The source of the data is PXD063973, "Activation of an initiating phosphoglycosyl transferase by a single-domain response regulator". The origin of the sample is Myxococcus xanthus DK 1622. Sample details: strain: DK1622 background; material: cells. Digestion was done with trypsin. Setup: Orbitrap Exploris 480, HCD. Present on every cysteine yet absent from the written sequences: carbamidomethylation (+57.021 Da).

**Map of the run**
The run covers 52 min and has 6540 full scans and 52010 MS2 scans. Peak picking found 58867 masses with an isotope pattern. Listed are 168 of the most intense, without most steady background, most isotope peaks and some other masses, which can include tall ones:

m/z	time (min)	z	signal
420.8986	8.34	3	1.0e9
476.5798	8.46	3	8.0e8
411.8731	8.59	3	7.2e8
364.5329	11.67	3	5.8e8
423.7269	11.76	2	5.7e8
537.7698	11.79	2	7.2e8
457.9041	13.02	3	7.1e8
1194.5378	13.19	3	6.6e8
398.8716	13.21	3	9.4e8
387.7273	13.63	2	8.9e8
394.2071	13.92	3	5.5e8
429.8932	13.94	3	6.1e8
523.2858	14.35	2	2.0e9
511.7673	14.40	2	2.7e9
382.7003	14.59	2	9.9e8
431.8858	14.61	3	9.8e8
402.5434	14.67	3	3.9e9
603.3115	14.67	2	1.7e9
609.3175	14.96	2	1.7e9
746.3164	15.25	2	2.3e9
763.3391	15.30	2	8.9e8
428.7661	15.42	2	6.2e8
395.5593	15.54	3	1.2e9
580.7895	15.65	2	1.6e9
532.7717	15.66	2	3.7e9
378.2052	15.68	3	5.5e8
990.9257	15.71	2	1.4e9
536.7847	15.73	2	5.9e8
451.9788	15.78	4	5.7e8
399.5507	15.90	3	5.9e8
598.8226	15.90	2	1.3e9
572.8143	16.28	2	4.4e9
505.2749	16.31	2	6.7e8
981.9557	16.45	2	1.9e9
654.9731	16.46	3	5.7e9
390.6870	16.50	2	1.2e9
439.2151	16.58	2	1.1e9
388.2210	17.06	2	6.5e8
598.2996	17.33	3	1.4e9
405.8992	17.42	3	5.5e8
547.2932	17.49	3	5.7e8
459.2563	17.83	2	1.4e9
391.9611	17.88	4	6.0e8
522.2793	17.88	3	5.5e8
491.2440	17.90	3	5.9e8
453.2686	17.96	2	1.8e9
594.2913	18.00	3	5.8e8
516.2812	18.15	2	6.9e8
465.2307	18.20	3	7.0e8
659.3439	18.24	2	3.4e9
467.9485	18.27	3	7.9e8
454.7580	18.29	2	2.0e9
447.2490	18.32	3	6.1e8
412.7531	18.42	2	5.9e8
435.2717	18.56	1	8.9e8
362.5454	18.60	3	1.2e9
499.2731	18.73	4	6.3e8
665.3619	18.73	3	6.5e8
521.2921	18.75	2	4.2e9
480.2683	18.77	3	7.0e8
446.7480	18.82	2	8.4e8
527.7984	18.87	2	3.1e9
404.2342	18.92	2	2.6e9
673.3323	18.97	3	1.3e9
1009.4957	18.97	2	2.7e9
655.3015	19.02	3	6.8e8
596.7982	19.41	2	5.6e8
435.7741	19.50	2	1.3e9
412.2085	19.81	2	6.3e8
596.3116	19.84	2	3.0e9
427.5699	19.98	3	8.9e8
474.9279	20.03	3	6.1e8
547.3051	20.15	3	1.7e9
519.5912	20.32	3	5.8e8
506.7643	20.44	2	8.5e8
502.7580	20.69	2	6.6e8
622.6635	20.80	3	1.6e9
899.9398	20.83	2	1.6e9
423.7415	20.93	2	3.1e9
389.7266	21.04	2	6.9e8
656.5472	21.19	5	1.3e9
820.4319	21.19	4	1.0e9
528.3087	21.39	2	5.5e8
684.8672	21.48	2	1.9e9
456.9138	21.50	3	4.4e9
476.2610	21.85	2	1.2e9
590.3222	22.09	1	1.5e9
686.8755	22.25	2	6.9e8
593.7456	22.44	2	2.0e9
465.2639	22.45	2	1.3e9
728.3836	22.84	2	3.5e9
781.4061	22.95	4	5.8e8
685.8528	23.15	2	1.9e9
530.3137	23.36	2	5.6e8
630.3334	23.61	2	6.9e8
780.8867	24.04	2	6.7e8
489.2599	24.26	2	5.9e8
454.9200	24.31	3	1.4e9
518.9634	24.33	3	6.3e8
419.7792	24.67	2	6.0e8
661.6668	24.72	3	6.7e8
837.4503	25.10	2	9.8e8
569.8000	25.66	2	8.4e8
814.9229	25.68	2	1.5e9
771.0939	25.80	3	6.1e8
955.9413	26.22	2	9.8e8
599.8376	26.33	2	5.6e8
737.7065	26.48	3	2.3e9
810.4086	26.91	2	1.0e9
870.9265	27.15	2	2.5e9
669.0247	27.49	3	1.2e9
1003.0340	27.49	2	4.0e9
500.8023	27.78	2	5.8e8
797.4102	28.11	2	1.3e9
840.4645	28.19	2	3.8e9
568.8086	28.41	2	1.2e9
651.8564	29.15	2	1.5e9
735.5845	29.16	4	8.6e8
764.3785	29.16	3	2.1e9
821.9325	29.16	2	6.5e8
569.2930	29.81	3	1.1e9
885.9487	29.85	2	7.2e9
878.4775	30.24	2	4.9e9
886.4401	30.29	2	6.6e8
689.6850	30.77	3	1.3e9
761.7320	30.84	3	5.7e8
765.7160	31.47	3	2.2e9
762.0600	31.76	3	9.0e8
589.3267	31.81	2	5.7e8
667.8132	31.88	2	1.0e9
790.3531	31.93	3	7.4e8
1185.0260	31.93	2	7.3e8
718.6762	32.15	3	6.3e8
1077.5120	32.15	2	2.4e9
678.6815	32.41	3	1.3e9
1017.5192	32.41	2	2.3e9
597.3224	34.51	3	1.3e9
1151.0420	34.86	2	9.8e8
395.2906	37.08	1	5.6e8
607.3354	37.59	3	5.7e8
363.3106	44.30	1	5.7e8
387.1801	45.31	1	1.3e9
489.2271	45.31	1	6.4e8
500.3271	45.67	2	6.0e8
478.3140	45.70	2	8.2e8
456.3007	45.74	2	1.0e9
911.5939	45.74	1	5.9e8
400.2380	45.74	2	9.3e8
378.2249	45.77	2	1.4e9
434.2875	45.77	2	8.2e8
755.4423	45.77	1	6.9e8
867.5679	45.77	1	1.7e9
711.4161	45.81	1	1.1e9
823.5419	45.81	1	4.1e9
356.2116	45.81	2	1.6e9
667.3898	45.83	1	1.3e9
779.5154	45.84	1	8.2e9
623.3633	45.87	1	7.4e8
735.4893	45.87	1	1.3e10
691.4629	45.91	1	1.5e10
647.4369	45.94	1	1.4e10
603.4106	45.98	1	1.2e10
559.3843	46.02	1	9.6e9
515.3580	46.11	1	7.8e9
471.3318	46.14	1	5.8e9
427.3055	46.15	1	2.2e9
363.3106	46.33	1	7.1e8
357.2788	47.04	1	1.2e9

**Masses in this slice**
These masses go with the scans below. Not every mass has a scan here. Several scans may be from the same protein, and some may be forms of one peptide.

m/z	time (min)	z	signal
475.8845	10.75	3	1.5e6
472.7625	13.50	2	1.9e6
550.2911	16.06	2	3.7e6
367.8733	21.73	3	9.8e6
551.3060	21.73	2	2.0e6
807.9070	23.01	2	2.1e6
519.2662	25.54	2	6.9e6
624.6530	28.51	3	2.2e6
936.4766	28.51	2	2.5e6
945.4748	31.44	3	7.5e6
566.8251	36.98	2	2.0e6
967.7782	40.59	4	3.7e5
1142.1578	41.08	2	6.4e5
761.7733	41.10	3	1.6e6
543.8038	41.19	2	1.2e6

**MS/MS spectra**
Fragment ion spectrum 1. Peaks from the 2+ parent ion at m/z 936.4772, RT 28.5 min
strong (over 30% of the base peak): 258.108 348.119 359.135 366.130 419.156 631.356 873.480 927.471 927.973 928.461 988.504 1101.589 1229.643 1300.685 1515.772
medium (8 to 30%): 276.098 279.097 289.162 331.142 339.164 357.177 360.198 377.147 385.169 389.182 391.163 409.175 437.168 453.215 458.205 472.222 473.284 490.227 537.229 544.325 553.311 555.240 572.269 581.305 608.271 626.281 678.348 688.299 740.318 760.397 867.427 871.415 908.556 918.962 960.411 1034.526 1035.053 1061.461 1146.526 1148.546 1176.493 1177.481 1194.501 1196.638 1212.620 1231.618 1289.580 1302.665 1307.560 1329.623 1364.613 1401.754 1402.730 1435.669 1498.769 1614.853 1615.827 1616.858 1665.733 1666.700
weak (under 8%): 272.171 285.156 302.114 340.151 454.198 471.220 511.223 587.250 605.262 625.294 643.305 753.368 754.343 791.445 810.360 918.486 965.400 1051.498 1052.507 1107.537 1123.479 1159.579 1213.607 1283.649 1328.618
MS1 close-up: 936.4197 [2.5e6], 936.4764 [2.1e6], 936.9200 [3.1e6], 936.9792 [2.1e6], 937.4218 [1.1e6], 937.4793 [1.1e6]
Assignment: QEVNTAQLDLESALANR
Probability: 99%
From: Outer membrane efflux protein domain protein (MXAN_6487, Q1CYB4)
Peak labels: [(258.108, "b2"), (289.162, "y2"), (339.164, "b3-H2O"), (340.151, "b3-NH3"), (357.177, "b3"), (360.198, "y3"), (453.215, "b4-H2O"), (454.198, "b4-NH3"), (471.220, "b4"), (473.284, "y4"), (544.325, "y5"), (555.240, "b5-NH3"), (572.269, "b5"), (625.294, "b6-H2O"), (626.281, "b6-NH3"), (631.356, "y6"), (643.305, "b6"), (754.343, "b7-NH3"), (760.397, "y7"), (867.427, "b8-NH3"), (873.480, "y8"), (927.471, "parent-H2O++"), (927.973, "parent-NH3++"), (988.504, "y9"), (1101.589, "y10"), (1212.620, "y11-NH3"), (1229.643, "y11"), (1283.649, "y12-NH3"), (1300.685, "y12"), (1328.618, "b12"), (1329.623, "b12 isotope"), (1498.769, "y14-NH3"), (1515.772, "y14"), (1614.853, "y15")]

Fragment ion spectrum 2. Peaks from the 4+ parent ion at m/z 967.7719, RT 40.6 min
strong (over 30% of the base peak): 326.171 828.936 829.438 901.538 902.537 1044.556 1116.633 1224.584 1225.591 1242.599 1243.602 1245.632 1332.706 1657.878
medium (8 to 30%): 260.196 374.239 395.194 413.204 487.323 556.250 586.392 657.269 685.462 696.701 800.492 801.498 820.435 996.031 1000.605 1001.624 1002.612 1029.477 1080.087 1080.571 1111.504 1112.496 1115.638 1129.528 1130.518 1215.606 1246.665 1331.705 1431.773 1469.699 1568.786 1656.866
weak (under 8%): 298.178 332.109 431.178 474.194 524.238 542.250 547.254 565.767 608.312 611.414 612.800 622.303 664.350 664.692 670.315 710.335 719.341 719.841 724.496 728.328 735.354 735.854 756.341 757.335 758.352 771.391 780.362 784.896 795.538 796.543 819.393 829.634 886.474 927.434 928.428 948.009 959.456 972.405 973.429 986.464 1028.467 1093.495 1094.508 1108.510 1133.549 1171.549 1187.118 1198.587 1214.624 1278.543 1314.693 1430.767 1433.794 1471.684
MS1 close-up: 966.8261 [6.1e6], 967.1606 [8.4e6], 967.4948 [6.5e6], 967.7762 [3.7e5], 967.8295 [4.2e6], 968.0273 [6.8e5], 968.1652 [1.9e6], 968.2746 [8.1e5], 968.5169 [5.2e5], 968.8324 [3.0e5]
Assignment: LVLATLLALDNPNFDVAPPPEPQVPEKTDTGVLVER
Probability: 60%
From: Outer membrane efflux protein domain protein (MXAN_6487, Q1CYB4), if the peptide is right
Peak labels: [(611.414, "b6"), (664.350, "y18+++"), (696.701, "y19+++"), (724.496, "b7"), (795.538, "b8"), (996.031, "y18++"), (1044.556, "y19++"), (1080.087, "y20++"), (1187.118, "y22++"), (1246.665, "y11"), (1431.773, "b27-NH3++")]
Apparently also in the isolation window: IEGVDHEFTTIPEVSEDVTDVVLNLK [z=3] - y2 260.196, y3 374.239, y4 487.323, y5 586.392, y6 685.462, y7 800.492, y8 901.538, y9 1000.605, b9 1028.467, y10 1115.638, b11 1242.599, y12 1331.705, y13 1430.767, y15 1656.866

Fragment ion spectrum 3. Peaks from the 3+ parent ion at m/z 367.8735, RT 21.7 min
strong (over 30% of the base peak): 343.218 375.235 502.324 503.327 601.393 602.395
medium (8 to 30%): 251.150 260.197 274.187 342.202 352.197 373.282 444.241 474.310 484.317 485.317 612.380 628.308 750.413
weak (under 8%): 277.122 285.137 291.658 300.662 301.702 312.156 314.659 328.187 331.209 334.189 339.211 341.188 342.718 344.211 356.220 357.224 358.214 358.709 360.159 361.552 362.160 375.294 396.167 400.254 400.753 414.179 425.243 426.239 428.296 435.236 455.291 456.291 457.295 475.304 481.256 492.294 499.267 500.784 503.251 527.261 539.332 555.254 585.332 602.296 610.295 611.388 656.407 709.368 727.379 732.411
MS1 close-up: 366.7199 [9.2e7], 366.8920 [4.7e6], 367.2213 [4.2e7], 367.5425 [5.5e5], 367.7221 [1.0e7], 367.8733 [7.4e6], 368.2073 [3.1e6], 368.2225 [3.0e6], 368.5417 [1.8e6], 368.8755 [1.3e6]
Assignment: TLHFEVTVR
Probability: 99%
From: Peptidyl-prolyl cis-trans isomerase (BHS09_18915, A0AAE6KWD1)
Peak labels: [(274.187, "y2"), (314.659, "b5++"), (334.189, "b3-H2O"), (352.197, "b3"), (357.224, "y3-H2O"), (358.214, "y3-NH3"), (375.235, "y3"), (396.167, "internal HFE-H2O"), (414.179, "internal HFE"), (435.236, "y7-H2O++"), (444.241, "y7++"), (456.291, "y4-H2O"), (474.310, "y4"), (481.256, "b4-H2O"), (499.267, "b4"), (500.784, "y8++"), (527.261, "internal LHFE"), (585.332, "y5-H2O"), (610.295, "b5-H2O"), (628.308, "b5"), (709.368, "b6-H2O"), (727.379, "b6"), (732.411, "y6-H2O"), (750.413, "y6")]

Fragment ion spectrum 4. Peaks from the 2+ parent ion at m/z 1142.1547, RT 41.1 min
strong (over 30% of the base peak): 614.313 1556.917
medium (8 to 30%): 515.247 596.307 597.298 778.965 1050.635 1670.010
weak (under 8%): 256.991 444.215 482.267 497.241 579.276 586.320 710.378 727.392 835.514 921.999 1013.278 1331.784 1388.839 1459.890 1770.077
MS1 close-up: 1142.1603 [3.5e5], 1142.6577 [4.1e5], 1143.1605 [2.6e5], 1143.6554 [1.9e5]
Assignment: NSIEAVIPAGPLAPVEIVIQPR
Probability: 90%
From: Outer membrane efflux protein domain protein (MXAN_6487, Q1CYB4)
Peak labels: [(444.215, "b4"), (497.241, "b5-H2O"), (515.247, "b5"), (586.320, "a6"), (596.307, "b6-H2O"), (597.298, "b6-NH3"), (614.313, "b6"), (710.378, "b7-NH3"), (727.392, "b7"), (778.965, "y15++"), (835.514, "y16++"), (1050.635, "y9"), (1331.784, "y12"), (1388.839, "y13"), (1459.890, "y14"), (1556.917, "y15"), (1670.010, "y16")]

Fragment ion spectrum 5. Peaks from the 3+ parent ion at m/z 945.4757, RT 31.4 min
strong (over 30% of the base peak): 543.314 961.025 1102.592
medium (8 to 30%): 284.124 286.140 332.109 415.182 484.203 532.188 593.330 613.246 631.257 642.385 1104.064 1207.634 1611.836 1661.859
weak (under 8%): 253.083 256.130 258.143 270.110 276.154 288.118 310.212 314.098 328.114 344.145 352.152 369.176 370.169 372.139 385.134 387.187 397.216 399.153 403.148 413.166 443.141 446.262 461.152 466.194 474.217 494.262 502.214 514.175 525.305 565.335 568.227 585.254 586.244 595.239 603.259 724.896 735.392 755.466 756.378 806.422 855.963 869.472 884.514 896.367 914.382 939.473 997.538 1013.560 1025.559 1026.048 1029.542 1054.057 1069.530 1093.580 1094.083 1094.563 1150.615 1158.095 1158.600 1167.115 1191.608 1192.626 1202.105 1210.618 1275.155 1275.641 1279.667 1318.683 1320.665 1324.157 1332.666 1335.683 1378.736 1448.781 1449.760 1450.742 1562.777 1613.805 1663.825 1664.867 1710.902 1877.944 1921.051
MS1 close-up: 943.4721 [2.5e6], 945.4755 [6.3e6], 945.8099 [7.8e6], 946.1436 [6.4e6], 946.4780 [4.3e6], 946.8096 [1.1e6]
Assignment: AVDESEPGEPLVYLQGHEEIVPGLEK
Probability: 99%
From: Peptidyl-prolyl cis-trans isomerase (BHS09_18915, A0AAE6KWD1)
Peak labels: [(258.143, "a3"), (276.154, "y2"), (284.124, "internal EPG"), (286.140, "b3"), (310.212, "internal PLV"), (314.098, "internal DES-H2O"), (332.109, "internal DES"), (344.145, "internal VDE"), (387.187, "a4"), (413.166, "internal EPGE"), (415.182, "b4"), (446.262, "y4"), (461.152, "internal DESE"), (474.217, "a5"), (484.203, "b5-H2O"), (494.262, "internal PGEPL"), (502.214, "b5"), (525.305, "y5-H2O"), (543.314, "y5"), (593.330, "internal PGEPLV"), (603.259, "a6"), (613.246, "b6-H2O"), (631.257, "b6"), (642.385, "y6"), (724.896, "y13++"), (755.466, "y7"), (806.422, "y14++"), (855.963, "y15++"), (884.514, "y8"), (896.367, "b9-H2O"), (914.382, "b9"), (939.473, "parent-H2O+++"), (961.025, "y17++"), (1013.560, "y9"), (1025.559, "y18++"), (1054.057, "y19++"), (1093.580, "y20-H2O++"), (1094.083, "y20-NH3++"), (1102.592, "y20++"), (1150.615, "y10"), (1158.095, "y21-H2O++"), (1158.600, "y21-NH3++"), (1167.115, "y21++"), (1202.105, "y22-NH3++"), (1207.634, "y11"), (1210.618, "y22++"), (1275.155, "y23++"), (1318.683, "y12-NH3"), (1324.157, "y24-NH3++"), (1332.666, "y24++"), (1335.683, "y12"), (1448.781, "y13"), (1611.836, "y14"), (1710.902, "y15"), (1921.051, "y17")]

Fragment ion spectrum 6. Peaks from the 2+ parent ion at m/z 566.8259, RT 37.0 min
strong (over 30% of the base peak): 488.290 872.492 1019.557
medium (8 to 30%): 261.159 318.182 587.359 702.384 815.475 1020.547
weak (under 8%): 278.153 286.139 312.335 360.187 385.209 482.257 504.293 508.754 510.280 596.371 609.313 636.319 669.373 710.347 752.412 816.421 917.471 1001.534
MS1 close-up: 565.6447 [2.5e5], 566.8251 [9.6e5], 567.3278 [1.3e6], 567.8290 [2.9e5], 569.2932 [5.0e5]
Assignment: unidentified

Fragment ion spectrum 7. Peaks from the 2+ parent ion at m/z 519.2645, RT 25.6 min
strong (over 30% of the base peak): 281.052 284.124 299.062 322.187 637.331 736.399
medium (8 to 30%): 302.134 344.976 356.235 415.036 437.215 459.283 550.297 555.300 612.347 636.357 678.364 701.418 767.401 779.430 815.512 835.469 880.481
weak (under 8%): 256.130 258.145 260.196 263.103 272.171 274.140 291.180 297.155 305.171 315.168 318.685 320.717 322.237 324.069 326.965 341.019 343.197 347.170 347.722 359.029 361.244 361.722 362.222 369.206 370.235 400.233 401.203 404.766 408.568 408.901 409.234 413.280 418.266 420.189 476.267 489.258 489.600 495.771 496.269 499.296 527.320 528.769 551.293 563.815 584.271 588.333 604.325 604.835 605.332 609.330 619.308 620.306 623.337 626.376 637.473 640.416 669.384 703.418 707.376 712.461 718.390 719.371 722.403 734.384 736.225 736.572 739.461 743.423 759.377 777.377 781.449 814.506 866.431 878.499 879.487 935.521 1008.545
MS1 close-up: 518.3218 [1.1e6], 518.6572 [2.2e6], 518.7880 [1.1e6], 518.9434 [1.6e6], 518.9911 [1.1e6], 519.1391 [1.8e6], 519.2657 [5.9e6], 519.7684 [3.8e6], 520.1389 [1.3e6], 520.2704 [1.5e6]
Assignment: DSVVSIDFR
Probability: 99%
From: Peptidyl-prolyl cis-trans isomerase (BHS09_18915, A0AAE6KWD1)
Peak labels: [(263.103, "internal DF"), (274.140, "a3"), (284.124, "b3-H2O"), (302.134, "b3"), (322.187, "y2"), (401.203, "b4"), (409.234, "y7-H2O++"), (420.189, "y3-NH3"), (437.215, "y3"), (550.297, "y4"), (620.306, "y5-NH3"), (637.331, "y5"), (718.390, "y6-H2O"), (719.371, "y6-NH3"), (736.399, "y6"), (835.469, "y7")]
Apparently also in the isolation window: AQFVTQLMHVQPR [z=3] - y2 272.171, b3 347.170, y3 400.233, y4 499.296, y5 636.357, y6 767.401, y7 880.481, y8 1008.545

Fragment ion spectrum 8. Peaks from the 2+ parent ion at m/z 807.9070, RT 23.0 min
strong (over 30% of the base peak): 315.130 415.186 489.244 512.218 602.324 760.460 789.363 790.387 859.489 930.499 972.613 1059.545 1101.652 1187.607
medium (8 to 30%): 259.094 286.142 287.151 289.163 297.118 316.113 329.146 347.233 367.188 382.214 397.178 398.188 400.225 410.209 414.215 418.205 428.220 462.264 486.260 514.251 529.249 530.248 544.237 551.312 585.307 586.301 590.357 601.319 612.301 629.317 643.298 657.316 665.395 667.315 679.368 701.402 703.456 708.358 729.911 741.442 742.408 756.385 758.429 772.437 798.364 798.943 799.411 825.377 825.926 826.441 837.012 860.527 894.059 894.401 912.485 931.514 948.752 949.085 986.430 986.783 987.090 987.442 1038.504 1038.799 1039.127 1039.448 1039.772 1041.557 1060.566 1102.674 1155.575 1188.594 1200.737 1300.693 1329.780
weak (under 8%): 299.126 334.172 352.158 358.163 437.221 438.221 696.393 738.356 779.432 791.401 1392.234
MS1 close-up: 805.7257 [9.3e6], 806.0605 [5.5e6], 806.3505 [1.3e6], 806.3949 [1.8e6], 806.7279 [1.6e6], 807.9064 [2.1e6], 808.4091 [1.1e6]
Assignment: EANLQEASAVIAENR
Probability: 99%
From: Outer membrane efflux protein domain protein (MXAN_6487, Q1CYB4)
Peak labels: [(289.163, "y2"), (297.118, "b3-H2O"), (315.130, "b3"), (329.146, "internal QEA"), (410.209, "b4-H2O"), (418.205, "y3"), (428.220, "b4"), (489.244, "y4"), (585.307, "y5-NH3"), (602.324, "y5"), (667.315, "b6-H2O"), (701.402, "y6"), (738.356, "b7-H2O"), (772.437, "y7"), (825.377, "b8-H2O"), (912.485, "y9-H2O"), (930.499, "y9"), (1059.545, "y10"), (1187.607, "y11"), (1300.693, "y12")]
Apparently also in the isolation window: VGEEVEIVGIKDTVK [z=2] - b3 286.142, y3 347.233, b4 415.186, b5 514.251, y5 590.357, b6 643.298, b7 756.385, y7 760.460, y9 972.613, y10 1101.652

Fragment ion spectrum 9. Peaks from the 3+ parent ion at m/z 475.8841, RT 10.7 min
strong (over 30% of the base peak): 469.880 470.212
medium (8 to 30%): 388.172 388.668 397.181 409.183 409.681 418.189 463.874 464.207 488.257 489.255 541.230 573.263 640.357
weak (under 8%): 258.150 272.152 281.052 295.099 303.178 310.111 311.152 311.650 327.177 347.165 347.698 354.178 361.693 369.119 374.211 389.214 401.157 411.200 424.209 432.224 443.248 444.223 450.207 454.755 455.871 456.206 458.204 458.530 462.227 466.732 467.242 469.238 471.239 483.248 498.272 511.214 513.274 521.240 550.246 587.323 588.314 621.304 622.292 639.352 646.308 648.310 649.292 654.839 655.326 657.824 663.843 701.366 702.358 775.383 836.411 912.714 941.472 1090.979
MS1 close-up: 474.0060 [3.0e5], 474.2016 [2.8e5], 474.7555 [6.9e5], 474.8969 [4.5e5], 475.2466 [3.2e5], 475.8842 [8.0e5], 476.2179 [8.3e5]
Assignment: no peptide assigned

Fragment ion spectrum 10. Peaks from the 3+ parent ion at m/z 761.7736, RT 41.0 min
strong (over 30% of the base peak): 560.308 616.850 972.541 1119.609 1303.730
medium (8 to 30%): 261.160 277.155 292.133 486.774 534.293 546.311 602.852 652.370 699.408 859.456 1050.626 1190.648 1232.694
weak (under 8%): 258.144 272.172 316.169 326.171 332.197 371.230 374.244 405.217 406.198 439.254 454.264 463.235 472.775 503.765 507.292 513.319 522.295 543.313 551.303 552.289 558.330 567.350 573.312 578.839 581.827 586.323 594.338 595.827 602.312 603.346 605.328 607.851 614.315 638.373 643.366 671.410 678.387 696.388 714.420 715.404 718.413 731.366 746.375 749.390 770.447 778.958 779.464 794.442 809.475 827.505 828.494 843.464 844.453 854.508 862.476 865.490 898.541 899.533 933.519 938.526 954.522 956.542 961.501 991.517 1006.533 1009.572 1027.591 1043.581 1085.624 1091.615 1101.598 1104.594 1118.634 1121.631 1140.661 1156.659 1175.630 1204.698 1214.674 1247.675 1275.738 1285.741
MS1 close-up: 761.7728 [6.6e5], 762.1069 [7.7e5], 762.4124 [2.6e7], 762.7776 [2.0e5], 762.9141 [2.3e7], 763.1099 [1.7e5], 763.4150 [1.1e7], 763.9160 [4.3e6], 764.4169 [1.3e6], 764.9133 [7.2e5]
The same neutral mass as scan 4, at another charge and at about the same time. Recurring here: that scan's b6, y9 and y15++.
Assignment: NSIEAVIPAGPLAPVEIVIQPR
Probability: 85%
Runners-up: SAVLPPAM[Oxidation]HLWAHGLVRRVR as its M+1 isotope, 5%
From: Outer membrane efflux protein domain protein (MXAN_6487, Q1CYB4)
Peak labels, assuming the first: [(272.172, "y2"), (513.319, "y4"), (586.323, "a6"), (614.315, "b6"), (770.447, "y15-NH3++"), (778.958, "y15++"), (779.464, "y15++ isotope"), (854.508, "y7"), (1050.626, "y9")]
Apparently also in the isolation window: YLEKPDLLFLAMA [z=2] - b2 277.155, y3 292.133, y4 405.217, b3 406.198, b4 534.293, y5 552.289, b6 746.375, b7 859.456, b8 972.541, y10 1118.634, b9 1119.609, b10 1232.694, y11 1247.675, b11 1303.730

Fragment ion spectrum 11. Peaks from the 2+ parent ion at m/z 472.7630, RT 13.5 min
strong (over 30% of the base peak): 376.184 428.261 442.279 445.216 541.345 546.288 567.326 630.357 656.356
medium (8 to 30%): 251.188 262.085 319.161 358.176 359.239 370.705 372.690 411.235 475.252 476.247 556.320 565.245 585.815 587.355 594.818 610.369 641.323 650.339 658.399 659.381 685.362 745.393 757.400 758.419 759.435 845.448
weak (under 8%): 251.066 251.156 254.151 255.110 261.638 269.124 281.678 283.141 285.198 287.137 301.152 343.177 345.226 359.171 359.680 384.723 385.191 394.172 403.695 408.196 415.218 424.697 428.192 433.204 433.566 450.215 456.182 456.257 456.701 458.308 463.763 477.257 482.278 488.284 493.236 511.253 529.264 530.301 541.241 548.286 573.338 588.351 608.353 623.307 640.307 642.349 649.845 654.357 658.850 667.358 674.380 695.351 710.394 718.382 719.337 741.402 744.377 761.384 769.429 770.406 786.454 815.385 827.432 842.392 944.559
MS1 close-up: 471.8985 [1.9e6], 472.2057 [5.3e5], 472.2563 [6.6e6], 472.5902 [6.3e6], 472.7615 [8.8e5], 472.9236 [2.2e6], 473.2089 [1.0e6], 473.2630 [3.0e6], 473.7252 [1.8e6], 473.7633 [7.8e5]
Assignment: ASQAVELAR
Probability: 80%
From: Outer membrane efflux protein domain protein (MXAN_6487, Q1CYB4), if the peptide is right
Peak labels: [(269.124, "b3-H2O"), (287.137, "b3"), (358.176, "b4"), (359.239, "y3"), (384.723, "y7-H2O++"), (463.763, "parent-H2O++"), (488.284, "y4"), (587.355, "y5"), (658.399, "y6"), (769.429, "y7-NH3"), (770.406, "b8"), (786.454, "y7")]

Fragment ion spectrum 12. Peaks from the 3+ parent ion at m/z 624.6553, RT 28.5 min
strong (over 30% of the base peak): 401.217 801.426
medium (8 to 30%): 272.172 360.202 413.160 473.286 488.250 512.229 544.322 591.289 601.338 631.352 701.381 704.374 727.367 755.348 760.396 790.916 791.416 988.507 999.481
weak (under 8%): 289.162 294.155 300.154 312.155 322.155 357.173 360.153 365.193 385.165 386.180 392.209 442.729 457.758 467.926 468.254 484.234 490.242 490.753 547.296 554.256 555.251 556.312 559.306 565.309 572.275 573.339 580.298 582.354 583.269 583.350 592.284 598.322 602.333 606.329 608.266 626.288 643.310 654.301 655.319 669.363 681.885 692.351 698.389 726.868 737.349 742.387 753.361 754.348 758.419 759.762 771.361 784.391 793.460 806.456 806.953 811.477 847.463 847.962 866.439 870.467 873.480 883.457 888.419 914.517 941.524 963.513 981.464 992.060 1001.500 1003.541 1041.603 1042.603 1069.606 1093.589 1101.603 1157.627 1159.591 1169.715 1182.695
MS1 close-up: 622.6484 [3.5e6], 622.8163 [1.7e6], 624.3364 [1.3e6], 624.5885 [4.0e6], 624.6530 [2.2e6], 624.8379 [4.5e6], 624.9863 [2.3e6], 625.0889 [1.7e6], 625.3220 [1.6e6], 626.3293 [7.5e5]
The same neutral mass as scan 1, in a different charge state and at about the same time. Shared peaks include that scan's y3, y4, y5, y6, y7, y8, y9 and y10.
Assignment: QEVNTAQLDLESALANR
Probability: 99%
From: Outer membrane efflux protein domain protein (MXAN_6487, Q1CYB4)
Peak labels: [(289.162, "y2"), (357.173, "b3"), (360.202, "y3"), (473.286, "y4"), (544.322, "y5"), (554.256, "b5-H2O"), (555.251, "b5-NH3"), (572.275, "b5"), (606.329, "y11-H2O++"), (626.288, "b6-NH3"), (631.352, "y6"), (643.310, "b6"), (692.351, "y13-H2O++"), (701.381, "y13++"), (742.387, "y7-H2O"), (753.361, "b7-H2O"), (754.348, "b7-NH3"), (760.396, "y7"), (771.361, "b7"), (866.439, "b8-H2O"), (873.480, "y8"), (981.464, "b9-H2O"), (988.507, "y9"), (999.481, "b9"), (1101.603, "y10")]
Apparently also in the isolation window: SMGHVAATKPLPFDKIPLTWER [z=4] - b4 413.160, y3 490.242, b5 512.229, b6 583.269, y4 591.289, b7 654.301, y5 704.374, b8 755.348, y6 801.426, y7 914.517, y8 1042.603, b11 1093.589, y9 1157.627

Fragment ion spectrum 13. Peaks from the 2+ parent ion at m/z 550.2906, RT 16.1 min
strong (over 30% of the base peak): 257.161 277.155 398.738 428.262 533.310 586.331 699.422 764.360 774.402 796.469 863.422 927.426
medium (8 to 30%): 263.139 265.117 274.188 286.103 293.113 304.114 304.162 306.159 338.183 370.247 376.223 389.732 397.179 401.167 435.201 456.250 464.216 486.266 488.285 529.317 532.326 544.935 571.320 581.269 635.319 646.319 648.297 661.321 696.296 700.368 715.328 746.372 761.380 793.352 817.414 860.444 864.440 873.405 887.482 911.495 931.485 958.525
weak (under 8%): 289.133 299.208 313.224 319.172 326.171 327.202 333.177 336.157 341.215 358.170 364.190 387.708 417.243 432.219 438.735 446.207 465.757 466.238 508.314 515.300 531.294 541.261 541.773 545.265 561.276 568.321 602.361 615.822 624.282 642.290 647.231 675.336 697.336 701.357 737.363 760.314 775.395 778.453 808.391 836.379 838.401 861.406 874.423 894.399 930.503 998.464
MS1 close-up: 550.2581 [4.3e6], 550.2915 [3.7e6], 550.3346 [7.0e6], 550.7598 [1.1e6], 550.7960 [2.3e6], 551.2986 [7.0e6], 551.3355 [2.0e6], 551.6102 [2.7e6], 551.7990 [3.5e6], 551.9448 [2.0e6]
Assignment: STDPIGTPGVR
Probability: 99%
From: Cytochrome c-type biogenesis protein CcmF (ccmF, Q1D7C1)
Peak labels: [(257.161, "y2-NH3"), (274.188, "y2"), (286.103, "b3-H2O"), (304.114, "b3"), (326.171, "internal DPI"), (389.732, "y8-H2O++"), (398.738, "y8++"), (401.167, "b4"), (428.262, "y4"), (456.250, "y9++"), (541.773, "parent-NH3++"), (568.321, "y6-H2O"), (586.331, "y6"), (699.422, "y7"), (778.453, "y8-H2O"), (796.469, "y8"), (808.391, "b9-H2O"), (911.495, "y9")]
Apparently also in the isolation window: TAYEM[Oxidation]ALER [z=2] - y2 304.162, b3 336.157, y3 417.243, y4 488.285, y5 635.319, y6 764.360, y7 927.426, y8 998.464

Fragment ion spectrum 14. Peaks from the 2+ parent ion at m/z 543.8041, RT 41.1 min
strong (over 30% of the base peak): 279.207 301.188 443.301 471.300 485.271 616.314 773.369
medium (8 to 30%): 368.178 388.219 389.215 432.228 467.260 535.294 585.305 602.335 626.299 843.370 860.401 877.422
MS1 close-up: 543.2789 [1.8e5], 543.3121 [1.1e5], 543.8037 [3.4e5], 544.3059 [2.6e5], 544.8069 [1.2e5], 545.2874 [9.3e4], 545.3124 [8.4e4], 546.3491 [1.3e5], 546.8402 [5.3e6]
Assignment: unassigned

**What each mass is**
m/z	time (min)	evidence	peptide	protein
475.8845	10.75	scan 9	not assigned	-
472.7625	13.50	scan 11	ASQAVELAR (uncertain)	Outer membrane efflux protein domain protein (Q1CYB4), if the peptide is right
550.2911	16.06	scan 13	STDPIGTPGVR	ccmF
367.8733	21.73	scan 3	TLHFEVTVR	Peptidyl-prolyl cis-trans isomerase (A0AAE6KWD1)
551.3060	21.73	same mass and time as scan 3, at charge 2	TLHFEVTVR	Peptidyl-prolyl cis-trans isomerase (A0AAE6KWD1)
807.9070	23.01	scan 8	EANLQEASAVIAENR	Outer membrane efflux protein domain protein (Q1CYB4)
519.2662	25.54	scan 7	DSVVSIDFR	Peptidyl-prolyl cis-trans isomerase (A0AAE6KWD1)
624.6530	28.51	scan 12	QEVNTAQLDLESALANR	Outer membrane efflux protein domain protein (Q1CYB4)
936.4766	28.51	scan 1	QEVNTAQLDLESALANR	Outer membrane efflux protein domain protein (Q1CYB4)
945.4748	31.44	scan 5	AVDESEPGEPLVYLQGHEEIVPGLEK	Peptidyl-prolyl cis-trans isomerase (A0AAE6KWD1)
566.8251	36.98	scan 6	not assigned	-
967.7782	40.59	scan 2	LVLATLLALDNPNFDVAPPPEPQVPEKTDTGVLVER (uncertain)	Outer membrane efflux protein domain protein (Q1CYB4), if the peptide is right
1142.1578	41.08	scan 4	NSIEAVIPAGPLAPVEIVIQPR	Outer membrane efflux protein domain protein (Q1CYB4)
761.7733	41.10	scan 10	NSIEAVIPAGPLAPVEIVIQPR	Outer membrane efflux protein domain protein (Q1CYB4)
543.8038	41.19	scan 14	not assigned	-

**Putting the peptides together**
- Scans 1, 4, 8, 10 and 12: 3 peptides of Outer membrane efflux protein domain protein (MXAN_6487, Q1CYB4). These scans cover residues 71-92, 316-330 and 342-358 of its 467 residues. Scans 2 and 11 may belong here too.
- Scans 3, 5 and 7: 3 peptides of Peptidyl-prolyl cis-trans isomerase (BHS09_18915, A0AAE6KWD1). These scans cover residues 6-14, 22-47 and 130-138 of its 160 residues.